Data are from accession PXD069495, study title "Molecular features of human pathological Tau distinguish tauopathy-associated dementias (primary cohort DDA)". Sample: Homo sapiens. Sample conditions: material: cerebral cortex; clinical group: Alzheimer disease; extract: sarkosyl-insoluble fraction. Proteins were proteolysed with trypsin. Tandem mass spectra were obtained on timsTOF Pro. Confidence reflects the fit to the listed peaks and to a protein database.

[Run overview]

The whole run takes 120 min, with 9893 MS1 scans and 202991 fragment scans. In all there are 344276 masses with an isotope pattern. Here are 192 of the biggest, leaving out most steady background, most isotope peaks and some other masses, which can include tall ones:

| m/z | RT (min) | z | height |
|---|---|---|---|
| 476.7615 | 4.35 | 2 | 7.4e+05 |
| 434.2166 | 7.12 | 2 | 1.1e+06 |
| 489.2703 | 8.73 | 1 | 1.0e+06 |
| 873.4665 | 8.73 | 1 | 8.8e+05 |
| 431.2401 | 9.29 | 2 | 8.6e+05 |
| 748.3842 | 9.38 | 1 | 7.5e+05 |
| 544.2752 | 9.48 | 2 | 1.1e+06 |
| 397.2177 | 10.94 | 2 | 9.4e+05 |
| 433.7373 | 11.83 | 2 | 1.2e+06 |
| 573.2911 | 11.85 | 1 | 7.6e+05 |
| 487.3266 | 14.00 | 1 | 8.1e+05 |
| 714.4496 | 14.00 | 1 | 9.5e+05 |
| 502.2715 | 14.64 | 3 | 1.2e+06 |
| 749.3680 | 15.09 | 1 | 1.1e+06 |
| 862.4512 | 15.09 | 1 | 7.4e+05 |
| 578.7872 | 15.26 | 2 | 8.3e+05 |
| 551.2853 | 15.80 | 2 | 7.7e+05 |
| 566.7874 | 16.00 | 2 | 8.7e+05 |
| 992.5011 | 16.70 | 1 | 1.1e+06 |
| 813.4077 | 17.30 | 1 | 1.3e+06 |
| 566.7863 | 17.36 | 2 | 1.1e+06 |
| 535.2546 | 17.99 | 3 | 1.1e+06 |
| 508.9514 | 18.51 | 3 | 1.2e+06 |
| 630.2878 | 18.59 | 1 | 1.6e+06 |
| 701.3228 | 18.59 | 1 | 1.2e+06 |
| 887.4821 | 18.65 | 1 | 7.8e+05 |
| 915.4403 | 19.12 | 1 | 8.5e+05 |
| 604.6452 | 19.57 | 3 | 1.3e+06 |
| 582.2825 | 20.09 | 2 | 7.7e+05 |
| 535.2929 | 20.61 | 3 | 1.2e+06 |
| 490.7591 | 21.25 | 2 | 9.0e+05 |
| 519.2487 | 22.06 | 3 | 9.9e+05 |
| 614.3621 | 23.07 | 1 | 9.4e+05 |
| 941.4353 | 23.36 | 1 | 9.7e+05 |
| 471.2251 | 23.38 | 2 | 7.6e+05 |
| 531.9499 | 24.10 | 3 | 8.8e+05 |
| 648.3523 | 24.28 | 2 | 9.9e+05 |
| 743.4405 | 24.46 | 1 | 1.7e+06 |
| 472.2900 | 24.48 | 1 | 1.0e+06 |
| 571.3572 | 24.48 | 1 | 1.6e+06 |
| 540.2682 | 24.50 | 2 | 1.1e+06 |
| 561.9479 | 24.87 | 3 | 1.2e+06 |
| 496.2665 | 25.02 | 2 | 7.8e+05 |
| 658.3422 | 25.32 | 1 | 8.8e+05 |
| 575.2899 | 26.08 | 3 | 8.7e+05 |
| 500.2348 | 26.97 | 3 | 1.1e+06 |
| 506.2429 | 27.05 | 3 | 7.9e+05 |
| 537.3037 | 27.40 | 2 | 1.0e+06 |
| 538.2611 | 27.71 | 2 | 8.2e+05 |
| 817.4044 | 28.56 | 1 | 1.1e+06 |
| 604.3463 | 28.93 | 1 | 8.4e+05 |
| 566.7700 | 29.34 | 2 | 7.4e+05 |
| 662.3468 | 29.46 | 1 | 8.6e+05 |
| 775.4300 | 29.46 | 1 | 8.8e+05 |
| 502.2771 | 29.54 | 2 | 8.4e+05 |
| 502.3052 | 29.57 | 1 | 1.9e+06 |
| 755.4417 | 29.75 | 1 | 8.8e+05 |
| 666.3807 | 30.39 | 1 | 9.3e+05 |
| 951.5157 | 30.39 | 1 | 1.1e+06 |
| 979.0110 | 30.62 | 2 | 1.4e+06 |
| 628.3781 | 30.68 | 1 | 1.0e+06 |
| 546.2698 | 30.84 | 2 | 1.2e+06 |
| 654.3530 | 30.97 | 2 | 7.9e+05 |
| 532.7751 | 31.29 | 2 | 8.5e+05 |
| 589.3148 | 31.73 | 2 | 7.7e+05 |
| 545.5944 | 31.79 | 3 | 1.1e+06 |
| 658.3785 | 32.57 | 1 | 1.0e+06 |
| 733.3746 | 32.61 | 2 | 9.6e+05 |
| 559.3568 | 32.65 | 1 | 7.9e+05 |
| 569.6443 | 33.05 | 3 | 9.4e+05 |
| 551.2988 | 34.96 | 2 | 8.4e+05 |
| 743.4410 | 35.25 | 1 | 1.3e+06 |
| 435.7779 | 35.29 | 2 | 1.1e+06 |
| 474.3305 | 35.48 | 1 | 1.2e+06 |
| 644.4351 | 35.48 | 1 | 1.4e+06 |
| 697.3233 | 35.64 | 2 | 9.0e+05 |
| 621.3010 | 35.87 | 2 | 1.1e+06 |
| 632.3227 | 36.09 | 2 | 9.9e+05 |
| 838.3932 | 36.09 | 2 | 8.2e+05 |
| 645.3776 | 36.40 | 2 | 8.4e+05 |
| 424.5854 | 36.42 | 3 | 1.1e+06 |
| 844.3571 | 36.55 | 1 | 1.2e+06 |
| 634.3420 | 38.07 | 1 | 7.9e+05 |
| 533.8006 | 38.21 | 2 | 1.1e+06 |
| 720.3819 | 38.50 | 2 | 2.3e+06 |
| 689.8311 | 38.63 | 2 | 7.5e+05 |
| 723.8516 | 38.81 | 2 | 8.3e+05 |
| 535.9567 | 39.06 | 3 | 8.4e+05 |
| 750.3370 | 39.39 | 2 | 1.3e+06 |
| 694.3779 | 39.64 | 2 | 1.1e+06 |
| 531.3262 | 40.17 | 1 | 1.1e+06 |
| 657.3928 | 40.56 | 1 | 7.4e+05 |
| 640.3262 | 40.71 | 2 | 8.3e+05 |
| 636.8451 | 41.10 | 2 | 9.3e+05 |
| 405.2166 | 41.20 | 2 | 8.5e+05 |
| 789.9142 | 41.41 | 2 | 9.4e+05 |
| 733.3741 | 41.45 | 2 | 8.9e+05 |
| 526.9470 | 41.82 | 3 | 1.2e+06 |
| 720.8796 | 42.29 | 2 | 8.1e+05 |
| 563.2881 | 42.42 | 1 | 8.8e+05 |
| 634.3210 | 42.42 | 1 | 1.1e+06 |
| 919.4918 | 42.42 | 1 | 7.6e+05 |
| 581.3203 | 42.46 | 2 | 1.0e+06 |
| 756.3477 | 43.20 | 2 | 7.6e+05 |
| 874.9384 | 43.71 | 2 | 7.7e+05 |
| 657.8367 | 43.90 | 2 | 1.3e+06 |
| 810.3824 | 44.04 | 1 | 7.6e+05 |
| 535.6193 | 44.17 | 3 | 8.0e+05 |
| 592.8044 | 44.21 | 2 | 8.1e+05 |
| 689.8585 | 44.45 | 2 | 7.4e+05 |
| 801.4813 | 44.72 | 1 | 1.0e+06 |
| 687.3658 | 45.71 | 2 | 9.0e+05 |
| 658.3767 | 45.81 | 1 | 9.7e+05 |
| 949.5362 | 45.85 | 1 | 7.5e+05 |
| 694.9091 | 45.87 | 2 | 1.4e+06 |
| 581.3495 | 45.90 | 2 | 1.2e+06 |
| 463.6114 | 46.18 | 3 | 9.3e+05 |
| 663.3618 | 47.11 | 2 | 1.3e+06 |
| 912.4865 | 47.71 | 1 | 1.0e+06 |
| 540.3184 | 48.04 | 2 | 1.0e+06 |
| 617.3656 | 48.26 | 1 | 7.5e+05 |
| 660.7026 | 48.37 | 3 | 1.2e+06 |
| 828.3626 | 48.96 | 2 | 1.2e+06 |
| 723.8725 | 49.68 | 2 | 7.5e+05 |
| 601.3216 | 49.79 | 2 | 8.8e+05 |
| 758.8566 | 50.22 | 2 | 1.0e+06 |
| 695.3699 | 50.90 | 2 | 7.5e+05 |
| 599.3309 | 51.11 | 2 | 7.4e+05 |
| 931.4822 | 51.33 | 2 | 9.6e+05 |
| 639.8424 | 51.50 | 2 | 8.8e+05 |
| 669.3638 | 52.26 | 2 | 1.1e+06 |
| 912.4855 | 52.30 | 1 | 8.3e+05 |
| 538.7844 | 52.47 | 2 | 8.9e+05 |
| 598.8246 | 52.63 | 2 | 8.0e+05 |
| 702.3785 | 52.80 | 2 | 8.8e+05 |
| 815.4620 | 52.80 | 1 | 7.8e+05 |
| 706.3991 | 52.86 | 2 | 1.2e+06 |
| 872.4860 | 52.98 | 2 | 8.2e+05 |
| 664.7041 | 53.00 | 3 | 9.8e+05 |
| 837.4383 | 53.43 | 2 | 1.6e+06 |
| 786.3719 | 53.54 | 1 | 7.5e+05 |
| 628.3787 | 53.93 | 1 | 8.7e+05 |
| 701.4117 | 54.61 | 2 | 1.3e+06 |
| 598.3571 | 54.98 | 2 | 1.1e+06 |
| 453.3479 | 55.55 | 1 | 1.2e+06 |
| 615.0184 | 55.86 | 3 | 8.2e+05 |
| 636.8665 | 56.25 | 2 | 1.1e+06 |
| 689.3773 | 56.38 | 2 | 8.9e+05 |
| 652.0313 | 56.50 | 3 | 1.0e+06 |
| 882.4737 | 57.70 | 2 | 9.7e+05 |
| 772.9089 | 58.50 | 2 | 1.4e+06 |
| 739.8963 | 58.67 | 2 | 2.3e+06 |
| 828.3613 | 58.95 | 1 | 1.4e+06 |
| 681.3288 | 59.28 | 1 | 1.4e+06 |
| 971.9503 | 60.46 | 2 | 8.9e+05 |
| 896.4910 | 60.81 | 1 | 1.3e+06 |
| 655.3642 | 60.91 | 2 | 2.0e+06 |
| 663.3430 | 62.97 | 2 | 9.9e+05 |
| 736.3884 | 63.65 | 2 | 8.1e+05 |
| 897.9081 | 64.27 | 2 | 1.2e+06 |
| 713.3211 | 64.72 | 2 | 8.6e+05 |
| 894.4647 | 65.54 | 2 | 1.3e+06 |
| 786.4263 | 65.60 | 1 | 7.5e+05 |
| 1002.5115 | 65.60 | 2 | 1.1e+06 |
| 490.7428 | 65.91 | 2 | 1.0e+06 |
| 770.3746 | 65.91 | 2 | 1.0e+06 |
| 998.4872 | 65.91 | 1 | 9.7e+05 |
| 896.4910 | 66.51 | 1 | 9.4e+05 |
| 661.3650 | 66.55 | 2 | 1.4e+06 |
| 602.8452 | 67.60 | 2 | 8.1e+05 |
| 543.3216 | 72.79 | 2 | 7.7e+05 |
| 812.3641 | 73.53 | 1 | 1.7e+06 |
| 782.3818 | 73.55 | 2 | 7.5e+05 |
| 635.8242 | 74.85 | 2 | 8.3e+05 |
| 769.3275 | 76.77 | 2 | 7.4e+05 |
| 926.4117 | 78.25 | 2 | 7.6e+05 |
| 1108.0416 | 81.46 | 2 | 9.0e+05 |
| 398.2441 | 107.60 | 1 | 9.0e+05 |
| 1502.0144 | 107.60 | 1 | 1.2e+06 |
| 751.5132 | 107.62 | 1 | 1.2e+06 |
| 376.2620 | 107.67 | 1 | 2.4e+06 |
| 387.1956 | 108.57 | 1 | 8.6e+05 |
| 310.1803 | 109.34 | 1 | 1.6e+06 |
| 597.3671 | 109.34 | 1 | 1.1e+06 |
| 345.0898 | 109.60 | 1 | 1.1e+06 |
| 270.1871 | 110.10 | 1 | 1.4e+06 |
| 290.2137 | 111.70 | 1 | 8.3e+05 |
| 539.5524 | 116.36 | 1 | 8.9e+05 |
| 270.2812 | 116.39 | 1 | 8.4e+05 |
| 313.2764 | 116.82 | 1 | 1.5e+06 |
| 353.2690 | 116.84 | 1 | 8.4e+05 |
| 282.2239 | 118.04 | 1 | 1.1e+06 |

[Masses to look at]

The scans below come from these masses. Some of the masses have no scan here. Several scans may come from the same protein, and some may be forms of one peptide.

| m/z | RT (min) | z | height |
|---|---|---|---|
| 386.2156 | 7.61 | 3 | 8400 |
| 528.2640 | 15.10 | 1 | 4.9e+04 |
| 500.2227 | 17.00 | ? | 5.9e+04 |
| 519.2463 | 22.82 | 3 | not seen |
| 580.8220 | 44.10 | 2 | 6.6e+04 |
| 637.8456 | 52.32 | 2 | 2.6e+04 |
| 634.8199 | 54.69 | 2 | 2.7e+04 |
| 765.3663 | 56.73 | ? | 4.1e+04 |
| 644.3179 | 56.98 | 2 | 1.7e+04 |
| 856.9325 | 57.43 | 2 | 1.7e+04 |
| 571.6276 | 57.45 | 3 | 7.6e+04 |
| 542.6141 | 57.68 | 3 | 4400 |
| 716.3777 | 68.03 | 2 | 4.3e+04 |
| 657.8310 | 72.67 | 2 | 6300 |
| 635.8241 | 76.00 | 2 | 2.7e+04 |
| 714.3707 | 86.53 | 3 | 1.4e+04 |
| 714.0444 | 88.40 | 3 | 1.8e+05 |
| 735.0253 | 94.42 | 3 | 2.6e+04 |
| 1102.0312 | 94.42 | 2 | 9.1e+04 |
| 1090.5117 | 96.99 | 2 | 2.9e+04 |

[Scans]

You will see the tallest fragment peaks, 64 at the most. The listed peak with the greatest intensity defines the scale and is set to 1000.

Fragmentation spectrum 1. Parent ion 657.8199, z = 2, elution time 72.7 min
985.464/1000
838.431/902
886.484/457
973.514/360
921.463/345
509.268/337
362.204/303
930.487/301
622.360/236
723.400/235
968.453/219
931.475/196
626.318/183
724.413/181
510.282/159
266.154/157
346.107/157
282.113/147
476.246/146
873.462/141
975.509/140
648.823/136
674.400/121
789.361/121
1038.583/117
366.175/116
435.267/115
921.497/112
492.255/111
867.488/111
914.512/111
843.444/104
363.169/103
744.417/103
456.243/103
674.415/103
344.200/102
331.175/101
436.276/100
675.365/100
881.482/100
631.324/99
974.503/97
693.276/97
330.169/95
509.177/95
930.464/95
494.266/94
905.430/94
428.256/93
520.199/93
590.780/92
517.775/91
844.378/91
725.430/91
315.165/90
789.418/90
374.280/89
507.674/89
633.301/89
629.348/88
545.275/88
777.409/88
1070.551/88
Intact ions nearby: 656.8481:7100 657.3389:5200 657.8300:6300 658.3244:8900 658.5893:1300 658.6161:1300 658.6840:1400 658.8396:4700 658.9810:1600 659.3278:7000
Match: [Formyl]-STLM[Oxidation]DTLFNTK
Probability: 80%
Not ruled out: S[Formyl]TLM[Oxidation]DTLFNTK 5%; something unlisted 15%
Explained peaks, taking the likeliest candidate: 330.169 = b3 | 362.204 = y3 | 363.169 = internal FNT | 509.268 = y4 | 622.360 = y5 | 648.823 = precursor-H2O(2+) | 693.276 = b6 | 723.400 = y6 | 838.431 = y7 | 921.463 = y8-CH4SO | 968.453 = y8-NH3 | 985.464 = y8

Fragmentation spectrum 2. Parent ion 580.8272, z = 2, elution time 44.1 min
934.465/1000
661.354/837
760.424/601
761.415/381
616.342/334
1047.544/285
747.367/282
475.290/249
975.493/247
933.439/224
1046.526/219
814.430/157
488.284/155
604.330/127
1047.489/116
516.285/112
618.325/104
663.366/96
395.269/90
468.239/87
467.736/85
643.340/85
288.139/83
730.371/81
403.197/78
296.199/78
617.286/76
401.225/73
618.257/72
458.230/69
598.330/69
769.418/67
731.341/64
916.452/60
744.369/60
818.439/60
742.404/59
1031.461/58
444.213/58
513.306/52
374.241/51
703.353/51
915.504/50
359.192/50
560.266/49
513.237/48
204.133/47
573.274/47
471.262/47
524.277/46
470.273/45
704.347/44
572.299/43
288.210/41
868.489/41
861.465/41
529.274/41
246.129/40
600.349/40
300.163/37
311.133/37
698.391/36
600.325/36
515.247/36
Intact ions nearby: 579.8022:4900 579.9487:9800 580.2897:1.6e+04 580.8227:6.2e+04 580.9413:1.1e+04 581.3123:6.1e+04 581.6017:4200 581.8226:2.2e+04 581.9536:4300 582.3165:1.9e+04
Match: ILC[Propionamide]VGETGIGK
Probability: 50%
Not ruled out: ILC[Propionamide]VGETGLGK 50%
Explained peaks, taking the likeliest candidate: 204.133 = y2 | 288.139 = internal LC[Propionamide] | 374.241 = y4 | 401.225 = b3 | 467.736 = y9(2+) | 468.239 = y9(2+) iso1 | 475.290 = y5 | 524.277 = y10(2+) | 572.299 = precursor-NH3(2+) | 604.330 = y6 | 643.340 = y7-H2O | 661.354 = y7 | 742.404 = y8-H2O | 760.424 = y8 | 916.452 = y9-H2O | 934.465 = y9 | 1047.544 = y10

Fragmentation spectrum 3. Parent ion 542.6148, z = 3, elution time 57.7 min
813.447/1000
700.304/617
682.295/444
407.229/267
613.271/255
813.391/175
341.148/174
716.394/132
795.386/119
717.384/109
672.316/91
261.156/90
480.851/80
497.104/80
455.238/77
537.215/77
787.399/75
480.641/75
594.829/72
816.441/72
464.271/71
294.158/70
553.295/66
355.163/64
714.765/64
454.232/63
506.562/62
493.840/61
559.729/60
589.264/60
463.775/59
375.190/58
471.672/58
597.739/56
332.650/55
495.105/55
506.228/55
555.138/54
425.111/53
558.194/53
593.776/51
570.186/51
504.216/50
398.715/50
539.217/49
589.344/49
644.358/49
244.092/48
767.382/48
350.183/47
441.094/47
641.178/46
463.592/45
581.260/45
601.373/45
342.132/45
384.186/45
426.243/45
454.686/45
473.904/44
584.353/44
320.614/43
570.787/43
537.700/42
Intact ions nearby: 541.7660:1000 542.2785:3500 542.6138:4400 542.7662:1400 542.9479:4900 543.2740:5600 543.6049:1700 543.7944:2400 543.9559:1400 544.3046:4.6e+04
Match: GHVGFDSLPDQLVNK
Probability: 99%
Not ruled out: nothing close
Explained peaks: 244.092 = internal DQ | 261.156 = y2 | 294.158 = b3 | 341.148 = internal PDQ | 350.183 = y6-NH3(2+) | 398.715 = y7-NH3(2+) | 407.229 = y7(2+) | 454.232 = internal LPDQ | 463.775 = y8(2+) | 601.373 = y5 | 613.271 = b6 | 672.316 = a7 | 682.295 = b7-H2O | 700.304 = b7 | 716.394 = y6 | 795.386 = b8-H2O | 813.391 = b8 | 813.447 = y7

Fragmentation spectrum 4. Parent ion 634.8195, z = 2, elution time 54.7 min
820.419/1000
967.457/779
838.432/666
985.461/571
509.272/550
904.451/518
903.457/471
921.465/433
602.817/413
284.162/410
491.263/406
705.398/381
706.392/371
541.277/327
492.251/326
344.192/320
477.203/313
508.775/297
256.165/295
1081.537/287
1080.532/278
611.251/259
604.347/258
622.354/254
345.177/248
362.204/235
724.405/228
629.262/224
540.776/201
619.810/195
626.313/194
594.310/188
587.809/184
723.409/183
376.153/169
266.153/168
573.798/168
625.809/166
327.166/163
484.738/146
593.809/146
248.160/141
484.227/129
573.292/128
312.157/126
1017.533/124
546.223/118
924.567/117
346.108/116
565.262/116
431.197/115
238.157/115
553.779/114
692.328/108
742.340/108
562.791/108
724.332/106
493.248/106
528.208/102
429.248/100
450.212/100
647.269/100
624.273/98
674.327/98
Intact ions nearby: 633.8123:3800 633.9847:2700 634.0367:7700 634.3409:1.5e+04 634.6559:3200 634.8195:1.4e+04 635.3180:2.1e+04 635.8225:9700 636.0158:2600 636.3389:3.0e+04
Match: unknown

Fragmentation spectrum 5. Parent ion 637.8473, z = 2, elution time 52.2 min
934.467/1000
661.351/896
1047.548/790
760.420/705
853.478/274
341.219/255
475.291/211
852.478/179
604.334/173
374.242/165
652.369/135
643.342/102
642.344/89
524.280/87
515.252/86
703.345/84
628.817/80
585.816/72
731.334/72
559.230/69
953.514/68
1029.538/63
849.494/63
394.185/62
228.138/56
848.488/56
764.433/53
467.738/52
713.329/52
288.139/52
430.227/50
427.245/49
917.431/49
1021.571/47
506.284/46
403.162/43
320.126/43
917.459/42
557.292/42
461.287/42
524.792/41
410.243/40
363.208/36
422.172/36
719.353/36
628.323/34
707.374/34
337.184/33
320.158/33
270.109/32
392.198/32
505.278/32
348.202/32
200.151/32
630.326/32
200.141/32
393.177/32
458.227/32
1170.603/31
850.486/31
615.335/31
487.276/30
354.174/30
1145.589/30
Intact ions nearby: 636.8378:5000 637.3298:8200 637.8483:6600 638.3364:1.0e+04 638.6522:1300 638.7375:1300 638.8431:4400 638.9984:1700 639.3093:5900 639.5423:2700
Match: NILC[Propionamide]VGETGIGK
Probability: 50%
Not ruled out: NILC[Propionamide]VGETGLGK 50%
Explained peaks, taking the likeliest candidate: 200.141 = a2 | 228.138 = b2 | 288.139 = internal LC[Propionamide] | 341.219 = b3 | 374.242 = y4 | 467.738 = y9(2+) | 475.291 = y5 | 524.280 = y10(2+) | 604.334 = y6 | 643.342 = y7-H2O | 661.351 = y7 | 760.420 = y8 | 917.431 = y9-NH3 | 934.467 = y9 | 1029.538 = y10-H2O | 1047.548 = y10

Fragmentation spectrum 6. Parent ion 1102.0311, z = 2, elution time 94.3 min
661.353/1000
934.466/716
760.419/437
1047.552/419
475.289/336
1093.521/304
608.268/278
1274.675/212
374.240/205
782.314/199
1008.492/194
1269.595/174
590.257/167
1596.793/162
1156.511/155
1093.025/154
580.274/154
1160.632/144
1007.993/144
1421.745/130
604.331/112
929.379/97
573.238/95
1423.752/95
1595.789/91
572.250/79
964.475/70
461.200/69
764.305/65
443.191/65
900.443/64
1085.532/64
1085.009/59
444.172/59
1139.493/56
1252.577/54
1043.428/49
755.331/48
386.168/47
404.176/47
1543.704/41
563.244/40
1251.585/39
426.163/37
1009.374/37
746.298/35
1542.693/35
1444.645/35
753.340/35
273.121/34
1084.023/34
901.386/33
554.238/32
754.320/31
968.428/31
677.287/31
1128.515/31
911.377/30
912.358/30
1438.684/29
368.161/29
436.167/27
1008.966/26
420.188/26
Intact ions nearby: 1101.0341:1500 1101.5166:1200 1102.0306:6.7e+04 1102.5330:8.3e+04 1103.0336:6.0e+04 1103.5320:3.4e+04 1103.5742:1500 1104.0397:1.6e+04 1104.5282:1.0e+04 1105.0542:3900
Match: STSQGFC[Propionamide]FNILC[Propionamide]VGETGIGK
Probability: 99%
Not ruled out: nothing close
Explained peaks: 273.121 = internal SQG | 374.240 = y4 | 386.168 = b4-H2O | 404.176 = b4 | 420.188 = internal SQGF | 436.167 = internal C[Propionamide]FN | 443.191 = b5-H2O | 444.172 = b5-NH3 | 461.200 = b5 | 475.289 = y5 | 580.274 = a6 | 590.257 = b6-H2O | 604.331 = y6 | 608.268 = b6 | 661.353 = y7 | 754.320 = a7 | 760.419 = y8 | 764.305 = b7-H2O | 782.314 = b7 | 900.443 = y16(2+) | 901.386 = a8 | 911.377 = b8-H2O | 912.358 = b8-NH3 | 929.379 = b8 | 934.466 = y9 | 964.475 = y17(2+) | 1007.993 = y18(2+) | 1008.492 = y18(2+) iso1 | 1043.428 = b9 | 1047.552 = y10 | 1093.025 = precursor-H2O(2+) | 1093.521 = precursor-NH3(2+) | 1128.515 = a10 | 1139.493 = b10-NH3 | 1156.511 = b10 | 1160.632 = y11 | 1251.585 = b11-H2O | 1252.577 = b11-NH3 | 1269.595 = b11 | 1274.675 = y12 | 1421.745 = y13 | 1595.789 = y14 | 1596.793 = y14 iso1

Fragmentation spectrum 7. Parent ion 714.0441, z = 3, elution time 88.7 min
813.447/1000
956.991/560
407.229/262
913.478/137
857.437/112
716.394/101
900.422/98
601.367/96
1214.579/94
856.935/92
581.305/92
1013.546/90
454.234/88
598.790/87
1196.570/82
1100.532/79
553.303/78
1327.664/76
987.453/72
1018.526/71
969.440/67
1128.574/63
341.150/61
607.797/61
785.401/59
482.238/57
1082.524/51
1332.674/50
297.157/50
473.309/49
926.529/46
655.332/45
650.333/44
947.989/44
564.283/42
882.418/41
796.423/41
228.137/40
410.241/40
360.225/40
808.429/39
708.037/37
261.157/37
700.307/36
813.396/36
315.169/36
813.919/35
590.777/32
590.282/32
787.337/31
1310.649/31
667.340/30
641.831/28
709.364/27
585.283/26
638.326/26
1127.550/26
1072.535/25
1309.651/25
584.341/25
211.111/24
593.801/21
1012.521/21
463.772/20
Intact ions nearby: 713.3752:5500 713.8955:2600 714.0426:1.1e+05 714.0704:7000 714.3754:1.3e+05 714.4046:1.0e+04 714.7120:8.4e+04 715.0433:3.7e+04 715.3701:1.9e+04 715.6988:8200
Against scan 3, the neutral mass is about 514.29 Da heavier. The peaks in common include scan 3's y2, y5, y6, y7, y7(2+) and y8(2+). Shifted by that mass: that scan's b3 to 808.429 (b8 here), b6 to 1127.550 (b11 here), b7 to 1214.579 (b12 here), b8 to 1327.664 (b13 here).
Match: NLSLSGHVGFDSLPDQLVNK
Probability: 99%
Not ruled out: nothing close
Explained peaks: 211.111 = b2-NH3 | 228.137 = b2 | 261.157 = y2 | 297.157 = b3-H2O | 315.169 = b3 | 360.225 = y3 | 407.229 = y7(2+) | 410.241 = b4-H2O | 463.772 = y8(2+) | 473.309 = y4 | 553.303 = internal PDQLV | 564.283 = b11(2+) | 584.341 = y5-NH3 | 598.790 = b12-H2O(2+) | 601.367 = y5 | 607.797 = b12(2+) | 638.326 = y11(2+) | 655.332 = b13-H2O(2+) | 667.340 = internal PDQLVN | 708.037 = precursor-H2O(3+) | 709.364 = b7 | 716.394 = y6 | 796.423 = y7-NH3 | 808.429 = b8 | 813.447 = y7 | 856.935 = y16(2+) | 857.437 = y16(2+) iso1 | 913.478 = y17(2+) | 926.529 = y8 | 947.989 = y18-H2O(2+) | 956.991 = y18(2+) | 1012.521 = b10 | 1127.550 = b11 | 1196.570 = b12-H2O | 1214.579 = b12 | 1309.651 = b13-H2O | 1310.649 = b13-NH3 | 1327.664 = b13 | 1332.674 = y12

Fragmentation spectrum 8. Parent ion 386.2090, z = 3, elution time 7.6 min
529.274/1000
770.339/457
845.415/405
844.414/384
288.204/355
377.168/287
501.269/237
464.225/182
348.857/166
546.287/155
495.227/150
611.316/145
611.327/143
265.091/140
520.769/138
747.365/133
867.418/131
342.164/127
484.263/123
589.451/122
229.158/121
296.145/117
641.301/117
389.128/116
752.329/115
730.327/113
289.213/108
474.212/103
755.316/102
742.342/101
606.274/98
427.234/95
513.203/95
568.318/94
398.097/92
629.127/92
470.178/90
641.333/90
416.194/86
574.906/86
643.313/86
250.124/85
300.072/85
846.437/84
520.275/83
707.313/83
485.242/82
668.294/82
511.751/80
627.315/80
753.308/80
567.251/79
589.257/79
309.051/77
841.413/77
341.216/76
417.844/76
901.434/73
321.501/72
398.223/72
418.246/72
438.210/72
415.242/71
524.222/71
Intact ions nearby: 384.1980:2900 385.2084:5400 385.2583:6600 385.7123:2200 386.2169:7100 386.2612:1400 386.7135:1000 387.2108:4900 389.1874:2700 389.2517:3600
Match: VGRPSNEELR
Probability: 99%
Not ruled out: nothing close
Explained peaks: 288.204 = y2 | 529.274 = y9(2+) | 546.287 = y4 | 611.327 = b6 | 747.365 = y6 | 844.414 = y7 | 845.415 = y7 iso1

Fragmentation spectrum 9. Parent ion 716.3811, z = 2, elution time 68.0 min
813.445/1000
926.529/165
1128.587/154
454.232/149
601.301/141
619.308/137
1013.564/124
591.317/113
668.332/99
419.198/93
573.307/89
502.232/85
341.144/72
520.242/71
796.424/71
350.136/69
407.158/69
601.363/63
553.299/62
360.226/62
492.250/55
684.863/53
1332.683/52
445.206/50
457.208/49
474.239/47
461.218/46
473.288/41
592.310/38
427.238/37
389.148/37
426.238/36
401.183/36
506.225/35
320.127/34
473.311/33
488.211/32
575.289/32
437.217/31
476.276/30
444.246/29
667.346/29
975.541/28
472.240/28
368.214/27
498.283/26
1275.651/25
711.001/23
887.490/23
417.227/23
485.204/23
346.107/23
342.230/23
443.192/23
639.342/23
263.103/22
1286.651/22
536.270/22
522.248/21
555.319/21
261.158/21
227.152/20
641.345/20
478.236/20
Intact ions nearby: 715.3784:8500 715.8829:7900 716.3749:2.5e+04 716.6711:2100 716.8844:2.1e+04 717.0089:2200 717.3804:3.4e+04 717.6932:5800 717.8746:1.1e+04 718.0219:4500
Compared with scan 3, the neutral mass is about 194.07 Da lighter. The peaks in common include that scan's y2, y5 and y7. Shifted by that mass: scan 3's b6 to 419.198 (b4 here), b7 to 506.225 (b5 here), b8 to 619.308 (b6 here).
Match: VGFDSLPDQLVNK
Probability: 99%
Not ruled out: nothing close
Explained peaks: 261.158 = y2 | 263.103 = internal FD | 320.127 = internal GFD | 341.144 = internal PDQ | 350.136 = internal FDS | 360.226 = y3 | 401.183 = b4-H2O | 407.158 = internal GFDS | 419.198 = b4 | 454.232 = internal LPDQ | 473.311 = y4 | 488.211 = b5-H2O | 498.283 = y9-H2O(2+) | 506.225 = b5 | 553.299 = internal PDQLV | 591.317 = a6 | 601.301 = b6-H2O | 601.363 = y5 | 619.308 = b6 | 667.346 = internal PDQLVN | 796.424 = y7-NH3 | 813.445 = y7 | 926.529 = y8 | 1013.564 = y9 | 1128.587 = y10 | 1275.651 = y11 | 1332.683 = y12

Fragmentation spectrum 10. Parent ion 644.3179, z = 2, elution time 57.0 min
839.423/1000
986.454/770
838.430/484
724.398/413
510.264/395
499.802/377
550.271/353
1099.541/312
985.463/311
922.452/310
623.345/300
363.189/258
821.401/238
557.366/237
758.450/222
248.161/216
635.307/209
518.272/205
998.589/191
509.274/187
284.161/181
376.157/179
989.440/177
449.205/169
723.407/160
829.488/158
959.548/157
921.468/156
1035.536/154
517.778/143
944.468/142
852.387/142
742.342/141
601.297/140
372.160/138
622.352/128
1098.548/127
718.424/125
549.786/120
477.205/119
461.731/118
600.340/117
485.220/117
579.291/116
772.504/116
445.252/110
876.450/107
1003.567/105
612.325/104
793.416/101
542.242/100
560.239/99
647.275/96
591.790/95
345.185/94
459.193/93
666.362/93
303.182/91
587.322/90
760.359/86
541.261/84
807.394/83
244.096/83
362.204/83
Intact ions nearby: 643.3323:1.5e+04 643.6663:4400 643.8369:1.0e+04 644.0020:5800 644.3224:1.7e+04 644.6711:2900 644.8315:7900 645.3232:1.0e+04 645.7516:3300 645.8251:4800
Match: STLM[Oxidation]DTLFN[Deamidated]TK
Probability: 95%
Not ruled out: nothing close
Explained peaks: 248.161 = y2 | 284.161 = b3-H2O | 345.185 = y3-H2O | 363.189 = y3 | 376.157 = internal LM[Oxidation]D | 449.205 = b4 | 477.205 = internal TLM[Oxidation]D | 485.220 = y8-NH3(2+) | 510.264 = y4 | 518.272 = y9-CH4SO(2+) | 541.261 = y9-H2O(2+) | 550.271 = y9(2+) | 591.790 = y10-H2O(2+) | 623.345 = y5 | 635.307 = precursor-H2O(2+) | 647.275 = b6-H2O | 724.398 = y6 | 760.359 = b7-H2O | 821.401 = y7-H2O | 839.423 = y7 | 922.452 = y8-CH4SO | 986.454 = y8 | 1035.536 = y9-CH4SO | 1099.541 = y9

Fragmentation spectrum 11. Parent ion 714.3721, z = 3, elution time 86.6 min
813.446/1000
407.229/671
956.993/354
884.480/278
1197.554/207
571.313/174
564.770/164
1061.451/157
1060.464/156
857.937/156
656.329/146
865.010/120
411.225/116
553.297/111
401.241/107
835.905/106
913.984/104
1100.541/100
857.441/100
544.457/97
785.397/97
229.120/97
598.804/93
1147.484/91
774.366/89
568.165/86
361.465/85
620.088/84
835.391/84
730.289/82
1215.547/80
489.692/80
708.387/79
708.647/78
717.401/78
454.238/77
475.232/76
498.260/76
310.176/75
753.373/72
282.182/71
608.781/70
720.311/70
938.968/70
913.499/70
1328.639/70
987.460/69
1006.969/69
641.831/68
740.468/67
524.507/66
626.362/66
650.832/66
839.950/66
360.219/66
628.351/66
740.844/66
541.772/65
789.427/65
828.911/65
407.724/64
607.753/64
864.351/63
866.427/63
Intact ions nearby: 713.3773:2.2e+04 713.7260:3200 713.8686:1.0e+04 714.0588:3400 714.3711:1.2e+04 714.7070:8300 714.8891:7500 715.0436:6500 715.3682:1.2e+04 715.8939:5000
Relative to scan 7, this peptide measures about 0.98 Da heavier. Recurring here: scan 7's y3, y7, y7(2+) and y18(2+). Moved by the same mass, divided by the ion's charge: scan 7's b2 to 229.120, b11(2+) to 564.770, b12 to 1215.547, b13 to 1328.639.
Match: N[Deamidated]LSLSGHVGFDSLPDQLVNK
Probability: 80%
Not ruled out: something unlisted 20%
Explained peaks: 229.120 = b2 | 360.219 = y3 | 401.241 = internal LSLS | 407.229 = y7(2+) | 411.225 = b4-H2O | 498.260 = b5-H2O | 553.297 = internal PDQLV | 564.770 = b11(2+) | 813.446 = y7 | 866.427 = b9 | 956.993 = y18(2+) | 1197.554 = b12-H2O | 1215.547 = b12 | 1328.639 = b13

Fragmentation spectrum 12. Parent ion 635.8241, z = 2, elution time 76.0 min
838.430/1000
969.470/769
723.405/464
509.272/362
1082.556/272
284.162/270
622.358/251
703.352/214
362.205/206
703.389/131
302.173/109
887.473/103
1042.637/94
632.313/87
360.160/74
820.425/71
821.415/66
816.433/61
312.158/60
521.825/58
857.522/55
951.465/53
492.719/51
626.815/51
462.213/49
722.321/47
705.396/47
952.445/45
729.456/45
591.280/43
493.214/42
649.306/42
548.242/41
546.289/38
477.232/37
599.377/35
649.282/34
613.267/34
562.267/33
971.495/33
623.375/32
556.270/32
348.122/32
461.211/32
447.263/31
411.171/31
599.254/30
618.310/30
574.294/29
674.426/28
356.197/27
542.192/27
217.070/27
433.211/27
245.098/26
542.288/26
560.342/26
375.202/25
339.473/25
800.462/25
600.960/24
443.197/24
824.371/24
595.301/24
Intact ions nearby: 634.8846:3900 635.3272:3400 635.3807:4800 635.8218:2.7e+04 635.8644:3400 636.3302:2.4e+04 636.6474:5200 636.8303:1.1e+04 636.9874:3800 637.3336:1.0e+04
Match: STLMDTLFNTK
Probability: 99%
Not ruled out: nothing close
Explained peaks: 284.162 = b3-H2O | 302.173 = b3 | 348.122 = internal MDT | 360.160 = internal LMD | 362.205 = y3 | 375.202 = internal LFN | 433.211 = b4 | 477.232 = internal DTLF | 509.272 = y4 | 548.242 = b5 | 622.358 = y5 | 626.815 = precursor-H2O(2+) | 649.282 = b6 | 705.396 = y6-H2O | 723.405 = y6 | 820.425 = y7-H2O | 821.415 = y7-NH3 | 838.430 = y7 | 951.465 = y8-H2O | 952.445 = y8-NH3 | 969.470 = y8 | 1082.556 = y9

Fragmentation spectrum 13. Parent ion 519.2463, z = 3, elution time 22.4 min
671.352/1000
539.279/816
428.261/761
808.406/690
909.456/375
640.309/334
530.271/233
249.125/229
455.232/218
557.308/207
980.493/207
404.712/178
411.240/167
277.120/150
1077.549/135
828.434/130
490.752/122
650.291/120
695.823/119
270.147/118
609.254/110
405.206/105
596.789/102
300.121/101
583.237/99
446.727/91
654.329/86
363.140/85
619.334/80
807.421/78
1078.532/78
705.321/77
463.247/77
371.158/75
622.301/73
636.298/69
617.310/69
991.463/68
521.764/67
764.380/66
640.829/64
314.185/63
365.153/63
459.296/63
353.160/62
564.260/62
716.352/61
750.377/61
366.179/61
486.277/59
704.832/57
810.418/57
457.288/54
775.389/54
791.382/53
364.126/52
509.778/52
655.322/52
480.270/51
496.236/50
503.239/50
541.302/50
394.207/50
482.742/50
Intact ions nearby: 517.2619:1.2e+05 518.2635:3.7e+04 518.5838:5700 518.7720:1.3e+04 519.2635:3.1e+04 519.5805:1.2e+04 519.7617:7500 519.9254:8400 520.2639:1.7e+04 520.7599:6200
Match: FESDPATHNEPGVR
Probability: 99%
Not ruled out: nothing close
Explained peaks: 249.125 = a2 | 270.147 = internal PAT | 277.120 = b2 | 300.121 = internal SDP | 314.185 = y3-NH3 | 353.160 = internal THN | 371.158 = internal SDPA | 404.712 = y7(2+) | 411.240 = y4-NH3 | 428.261 = y4 | 455.232 = y8(2+) | 490.752 = y9(2+) | 530.271 = y10-H2O(2+) | 539.279 = y10(2+) | 557.308 = y5 | 596.789 = y11(2+) | 640.309 = y12(2+) | 650.291 = internal PATHNE | 654.329 = y6-NH3 | 671.352 = y6 | 695.823 = y13-H2O(2+) | 704.832 = y13(2+) | 791.382 = y7-NH3 | 808.406 = y7 | 909.456 = y8 | 980.493 = y9 | 1077.549 = y10

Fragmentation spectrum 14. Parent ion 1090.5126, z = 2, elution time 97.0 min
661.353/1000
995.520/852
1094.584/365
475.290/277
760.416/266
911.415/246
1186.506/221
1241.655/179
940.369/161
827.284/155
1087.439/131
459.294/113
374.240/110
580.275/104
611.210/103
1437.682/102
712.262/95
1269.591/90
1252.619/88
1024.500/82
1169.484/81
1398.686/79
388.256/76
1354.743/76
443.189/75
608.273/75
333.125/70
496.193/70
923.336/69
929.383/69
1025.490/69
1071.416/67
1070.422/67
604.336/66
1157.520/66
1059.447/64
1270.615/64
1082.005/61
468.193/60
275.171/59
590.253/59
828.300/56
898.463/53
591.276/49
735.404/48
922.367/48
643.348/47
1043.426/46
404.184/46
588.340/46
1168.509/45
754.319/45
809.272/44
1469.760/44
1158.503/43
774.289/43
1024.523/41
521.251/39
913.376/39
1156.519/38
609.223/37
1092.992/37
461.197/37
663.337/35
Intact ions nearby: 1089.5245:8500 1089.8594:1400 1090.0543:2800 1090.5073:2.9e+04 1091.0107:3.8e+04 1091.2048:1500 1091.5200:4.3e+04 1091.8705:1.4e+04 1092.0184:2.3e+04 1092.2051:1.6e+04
Relative to scan 6, the neutral mass is about 23.04 Da lighter. The peaks in common include that scan's b9, b10, b11, y4, y5, y6, y7 and y8. Shifted by that mass: that scan's y9 to 911.415, y10 to 1024.500, y13 to 1398.686.
Match: STSQGFC[Propionamide]FNILC[Trioxidation]VGETGIGK
Probability: 90%
Not ruled out: nothing close
Explained peaks: 374.240 = y4 | 404.184 = b4 | 443.189 = b5-H2O | 461.197 = b5 | 475.290 = y5 | 580.275 = a6 | 590.253 = b6-H2O | 604.336 = y6 | 608.273 = b6 | 643.348 = y7-H2O | 661.353 = y7 | 760.416 = y8 | 911.415 = y9 | 929.383 = b8 | 1024.500 = y10 | 1043.426 = b9 | 1082.005 = precursor-NH3(2+) | 1156.519 = b10 | 1269.591 = b11 | 1398.686 = y13

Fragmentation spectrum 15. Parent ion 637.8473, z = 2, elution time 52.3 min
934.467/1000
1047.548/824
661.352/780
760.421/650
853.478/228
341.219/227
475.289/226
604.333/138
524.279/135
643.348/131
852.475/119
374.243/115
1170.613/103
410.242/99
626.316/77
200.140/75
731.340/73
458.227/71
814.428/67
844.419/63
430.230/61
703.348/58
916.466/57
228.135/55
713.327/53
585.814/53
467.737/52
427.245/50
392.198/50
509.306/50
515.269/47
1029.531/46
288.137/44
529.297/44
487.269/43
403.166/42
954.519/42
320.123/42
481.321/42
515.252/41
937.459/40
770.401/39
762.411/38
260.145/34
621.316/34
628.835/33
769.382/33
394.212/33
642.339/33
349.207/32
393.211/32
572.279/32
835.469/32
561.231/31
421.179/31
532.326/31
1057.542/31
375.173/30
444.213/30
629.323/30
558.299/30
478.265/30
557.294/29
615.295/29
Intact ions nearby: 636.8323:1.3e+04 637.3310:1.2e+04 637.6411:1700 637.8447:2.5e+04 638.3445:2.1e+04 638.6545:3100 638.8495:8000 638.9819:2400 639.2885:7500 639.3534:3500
Match: NILC[Propionamide]VGETGIGK
Probability: 50%
Not ruled out: NILC[Propionamide]VGETGLGK 50%
Explained peaks, taking the likeliest candidate: 200.140 = a2 | 228.135 = b2 | 260.145 = internal LC[Propionamide]-CO | 288.137 = internal LC[Propionamide] | 341.219 = b3 | 374.243 = y4 | 467.737 = y9(2+) | 475.289 = y5 | 487.269 = a4 | 515.269 = b4 | 524.279 = y10(2+) | 604.333 = y6 | 628.835 = precursor-H2O(2+) | 629.323 = precursor-NH3(2+) | 643.348 = y7-H2O | 661.352 = y7 | 760.421 = y8 | 916.466 = y9-H2O | 934.467 = y9 | 1029.531 = y10-H2O | 1047.548 = y10

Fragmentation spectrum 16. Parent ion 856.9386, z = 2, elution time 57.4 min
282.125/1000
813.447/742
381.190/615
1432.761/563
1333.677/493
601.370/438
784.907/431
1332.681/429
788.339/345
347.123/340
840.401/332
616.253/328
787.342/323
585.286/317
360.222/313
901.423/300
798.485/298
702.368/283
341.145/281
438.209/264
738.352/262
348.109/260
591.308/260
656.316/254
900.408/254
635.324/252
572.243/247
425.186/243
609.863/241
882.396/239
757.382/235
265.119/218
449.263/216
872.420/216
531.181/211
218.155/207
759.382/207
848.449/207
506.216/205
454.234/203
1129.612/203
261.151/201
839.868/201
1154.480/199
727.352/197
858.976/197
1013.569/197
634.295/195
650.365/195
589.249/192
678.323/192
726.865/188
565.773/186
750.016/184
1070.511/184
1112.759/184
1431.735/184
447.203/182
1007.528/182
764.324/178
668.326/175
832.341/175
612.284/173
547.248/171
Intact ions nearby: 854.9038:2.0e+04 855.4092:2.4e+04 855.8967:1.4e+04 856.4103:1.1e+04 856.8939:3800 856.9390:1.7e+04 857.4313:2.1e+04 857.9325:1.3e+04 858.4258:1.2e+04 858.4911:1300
Relative to scan 3, the neutral mass is about 87.04 Da heavier. Shared peaks include scan 3's y2, y5 and y7. Moved by the same mass: that scan's b3 to 381.190 (b4 here), b7 to 787.342 (b8 here).
Match: SGHVGFDSLPDQLVNK
Probability: 99%
Not ruled out: nothing close
Explained peaks: 261.151 = y2 | 282.125 = b3 | 341.145 = internal PDQ | 360.222 = y3 | 381.190 = b4 | 438.209 = b5 | 585.286 = b6 | 601.370 = y5 | 668.326 = b13-H2O(2+) | 726.865 = b14(2+) | 784.907 = y14(2+) | 787.342 = b8 | 813.447 = y7 | 882.396 = b9-H2O | 900.408 = b9 | 1013.569 = y9 | 1332.681 = y12 | 1333.677 = y12 iso1 | 1431.735 = y13

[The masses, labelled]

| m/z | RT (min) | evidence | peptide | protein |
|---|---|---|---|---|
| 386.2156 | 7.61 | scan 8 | VGRPSNEELR | SEPTIN11 |
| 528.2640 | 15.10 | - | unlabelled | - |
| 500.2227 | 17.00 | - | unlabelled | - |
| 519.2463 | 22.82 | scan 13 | FESDPATHNEPGVR | SEPTIN11 |
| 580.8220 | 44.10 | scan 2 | ILC[Propionamide]VGETGIGK (I or L uncertain) | SEPTIN11 (or a close relative) |
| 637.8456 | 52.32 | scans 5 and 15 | NILC[Propionamide]VGETGIGK (I or L uncertain) | SEPTIN11 (or a close relative) |
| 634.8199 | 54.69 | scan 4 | unlabelled | - |
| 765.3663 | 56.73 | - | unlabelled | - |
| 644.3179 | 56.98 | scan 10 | STLM[Oxidation]DTLFN[Deamidated]TK | SEPTIN11 (or a close relative) |
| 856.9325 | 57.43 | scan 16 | SGHVGFDSLPDQLVNK | SEPTIN11 |
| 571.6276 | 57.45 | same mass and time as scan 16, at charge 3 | SGHVGFDSLPDQLVNK | SEPTIN11 |
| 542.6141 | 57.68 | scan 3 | GHVGFDSLPDQLVNK | SEPTIN11 (or a close relative) |
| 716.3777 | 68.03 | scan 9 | VGFDSLPDQLVNK | SEPTIN11 (or a close relative) |
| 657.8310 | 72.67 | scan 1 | [Formyl]-STLM[Oxidation]DTLFNTK (site uncertain) | SEPTIN11 (or a close relative) |
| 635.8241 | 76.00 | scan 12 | STLMDTLFNTK | SEPTIN11 (or a close relative) |
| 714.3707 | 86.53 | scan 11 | N[Deamidated]LSLSGHVGFDSLPDQLVNK (uncertain) | SEPTIN11, if the peptide is right |
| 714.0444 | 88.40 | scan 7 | NLSLSGHVGFDSLPDQLVNK | SEPTIN11 |
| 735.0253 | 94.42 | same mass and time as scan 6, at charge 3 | STSQGFC[Propionamide]FNILC[Propionamide]VGETGIGK | SEPTIN11 |
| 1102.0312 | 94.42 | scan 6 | STSQGFC[Propionamide]FNILC[Propionamide]VGETGIGK | SEPTIN11 |
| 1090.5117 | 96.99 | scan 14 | STSQGFC[Propionamide]FNILC[Trioxidation]VGETGIGK | SEPTIN11 |

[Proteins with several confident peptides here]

- Scans 1, 2, 3, 5, 6, 7, 8, 9, 10, 12, 13, 14, 15 and 16: 10 peptides of Septin-11 (SEPTIN11, Q9NVA2). These scans cover residues 5-79 of its 429 residues. 5 of the peptides could also come from a close relative. Scan 11 may belong here too.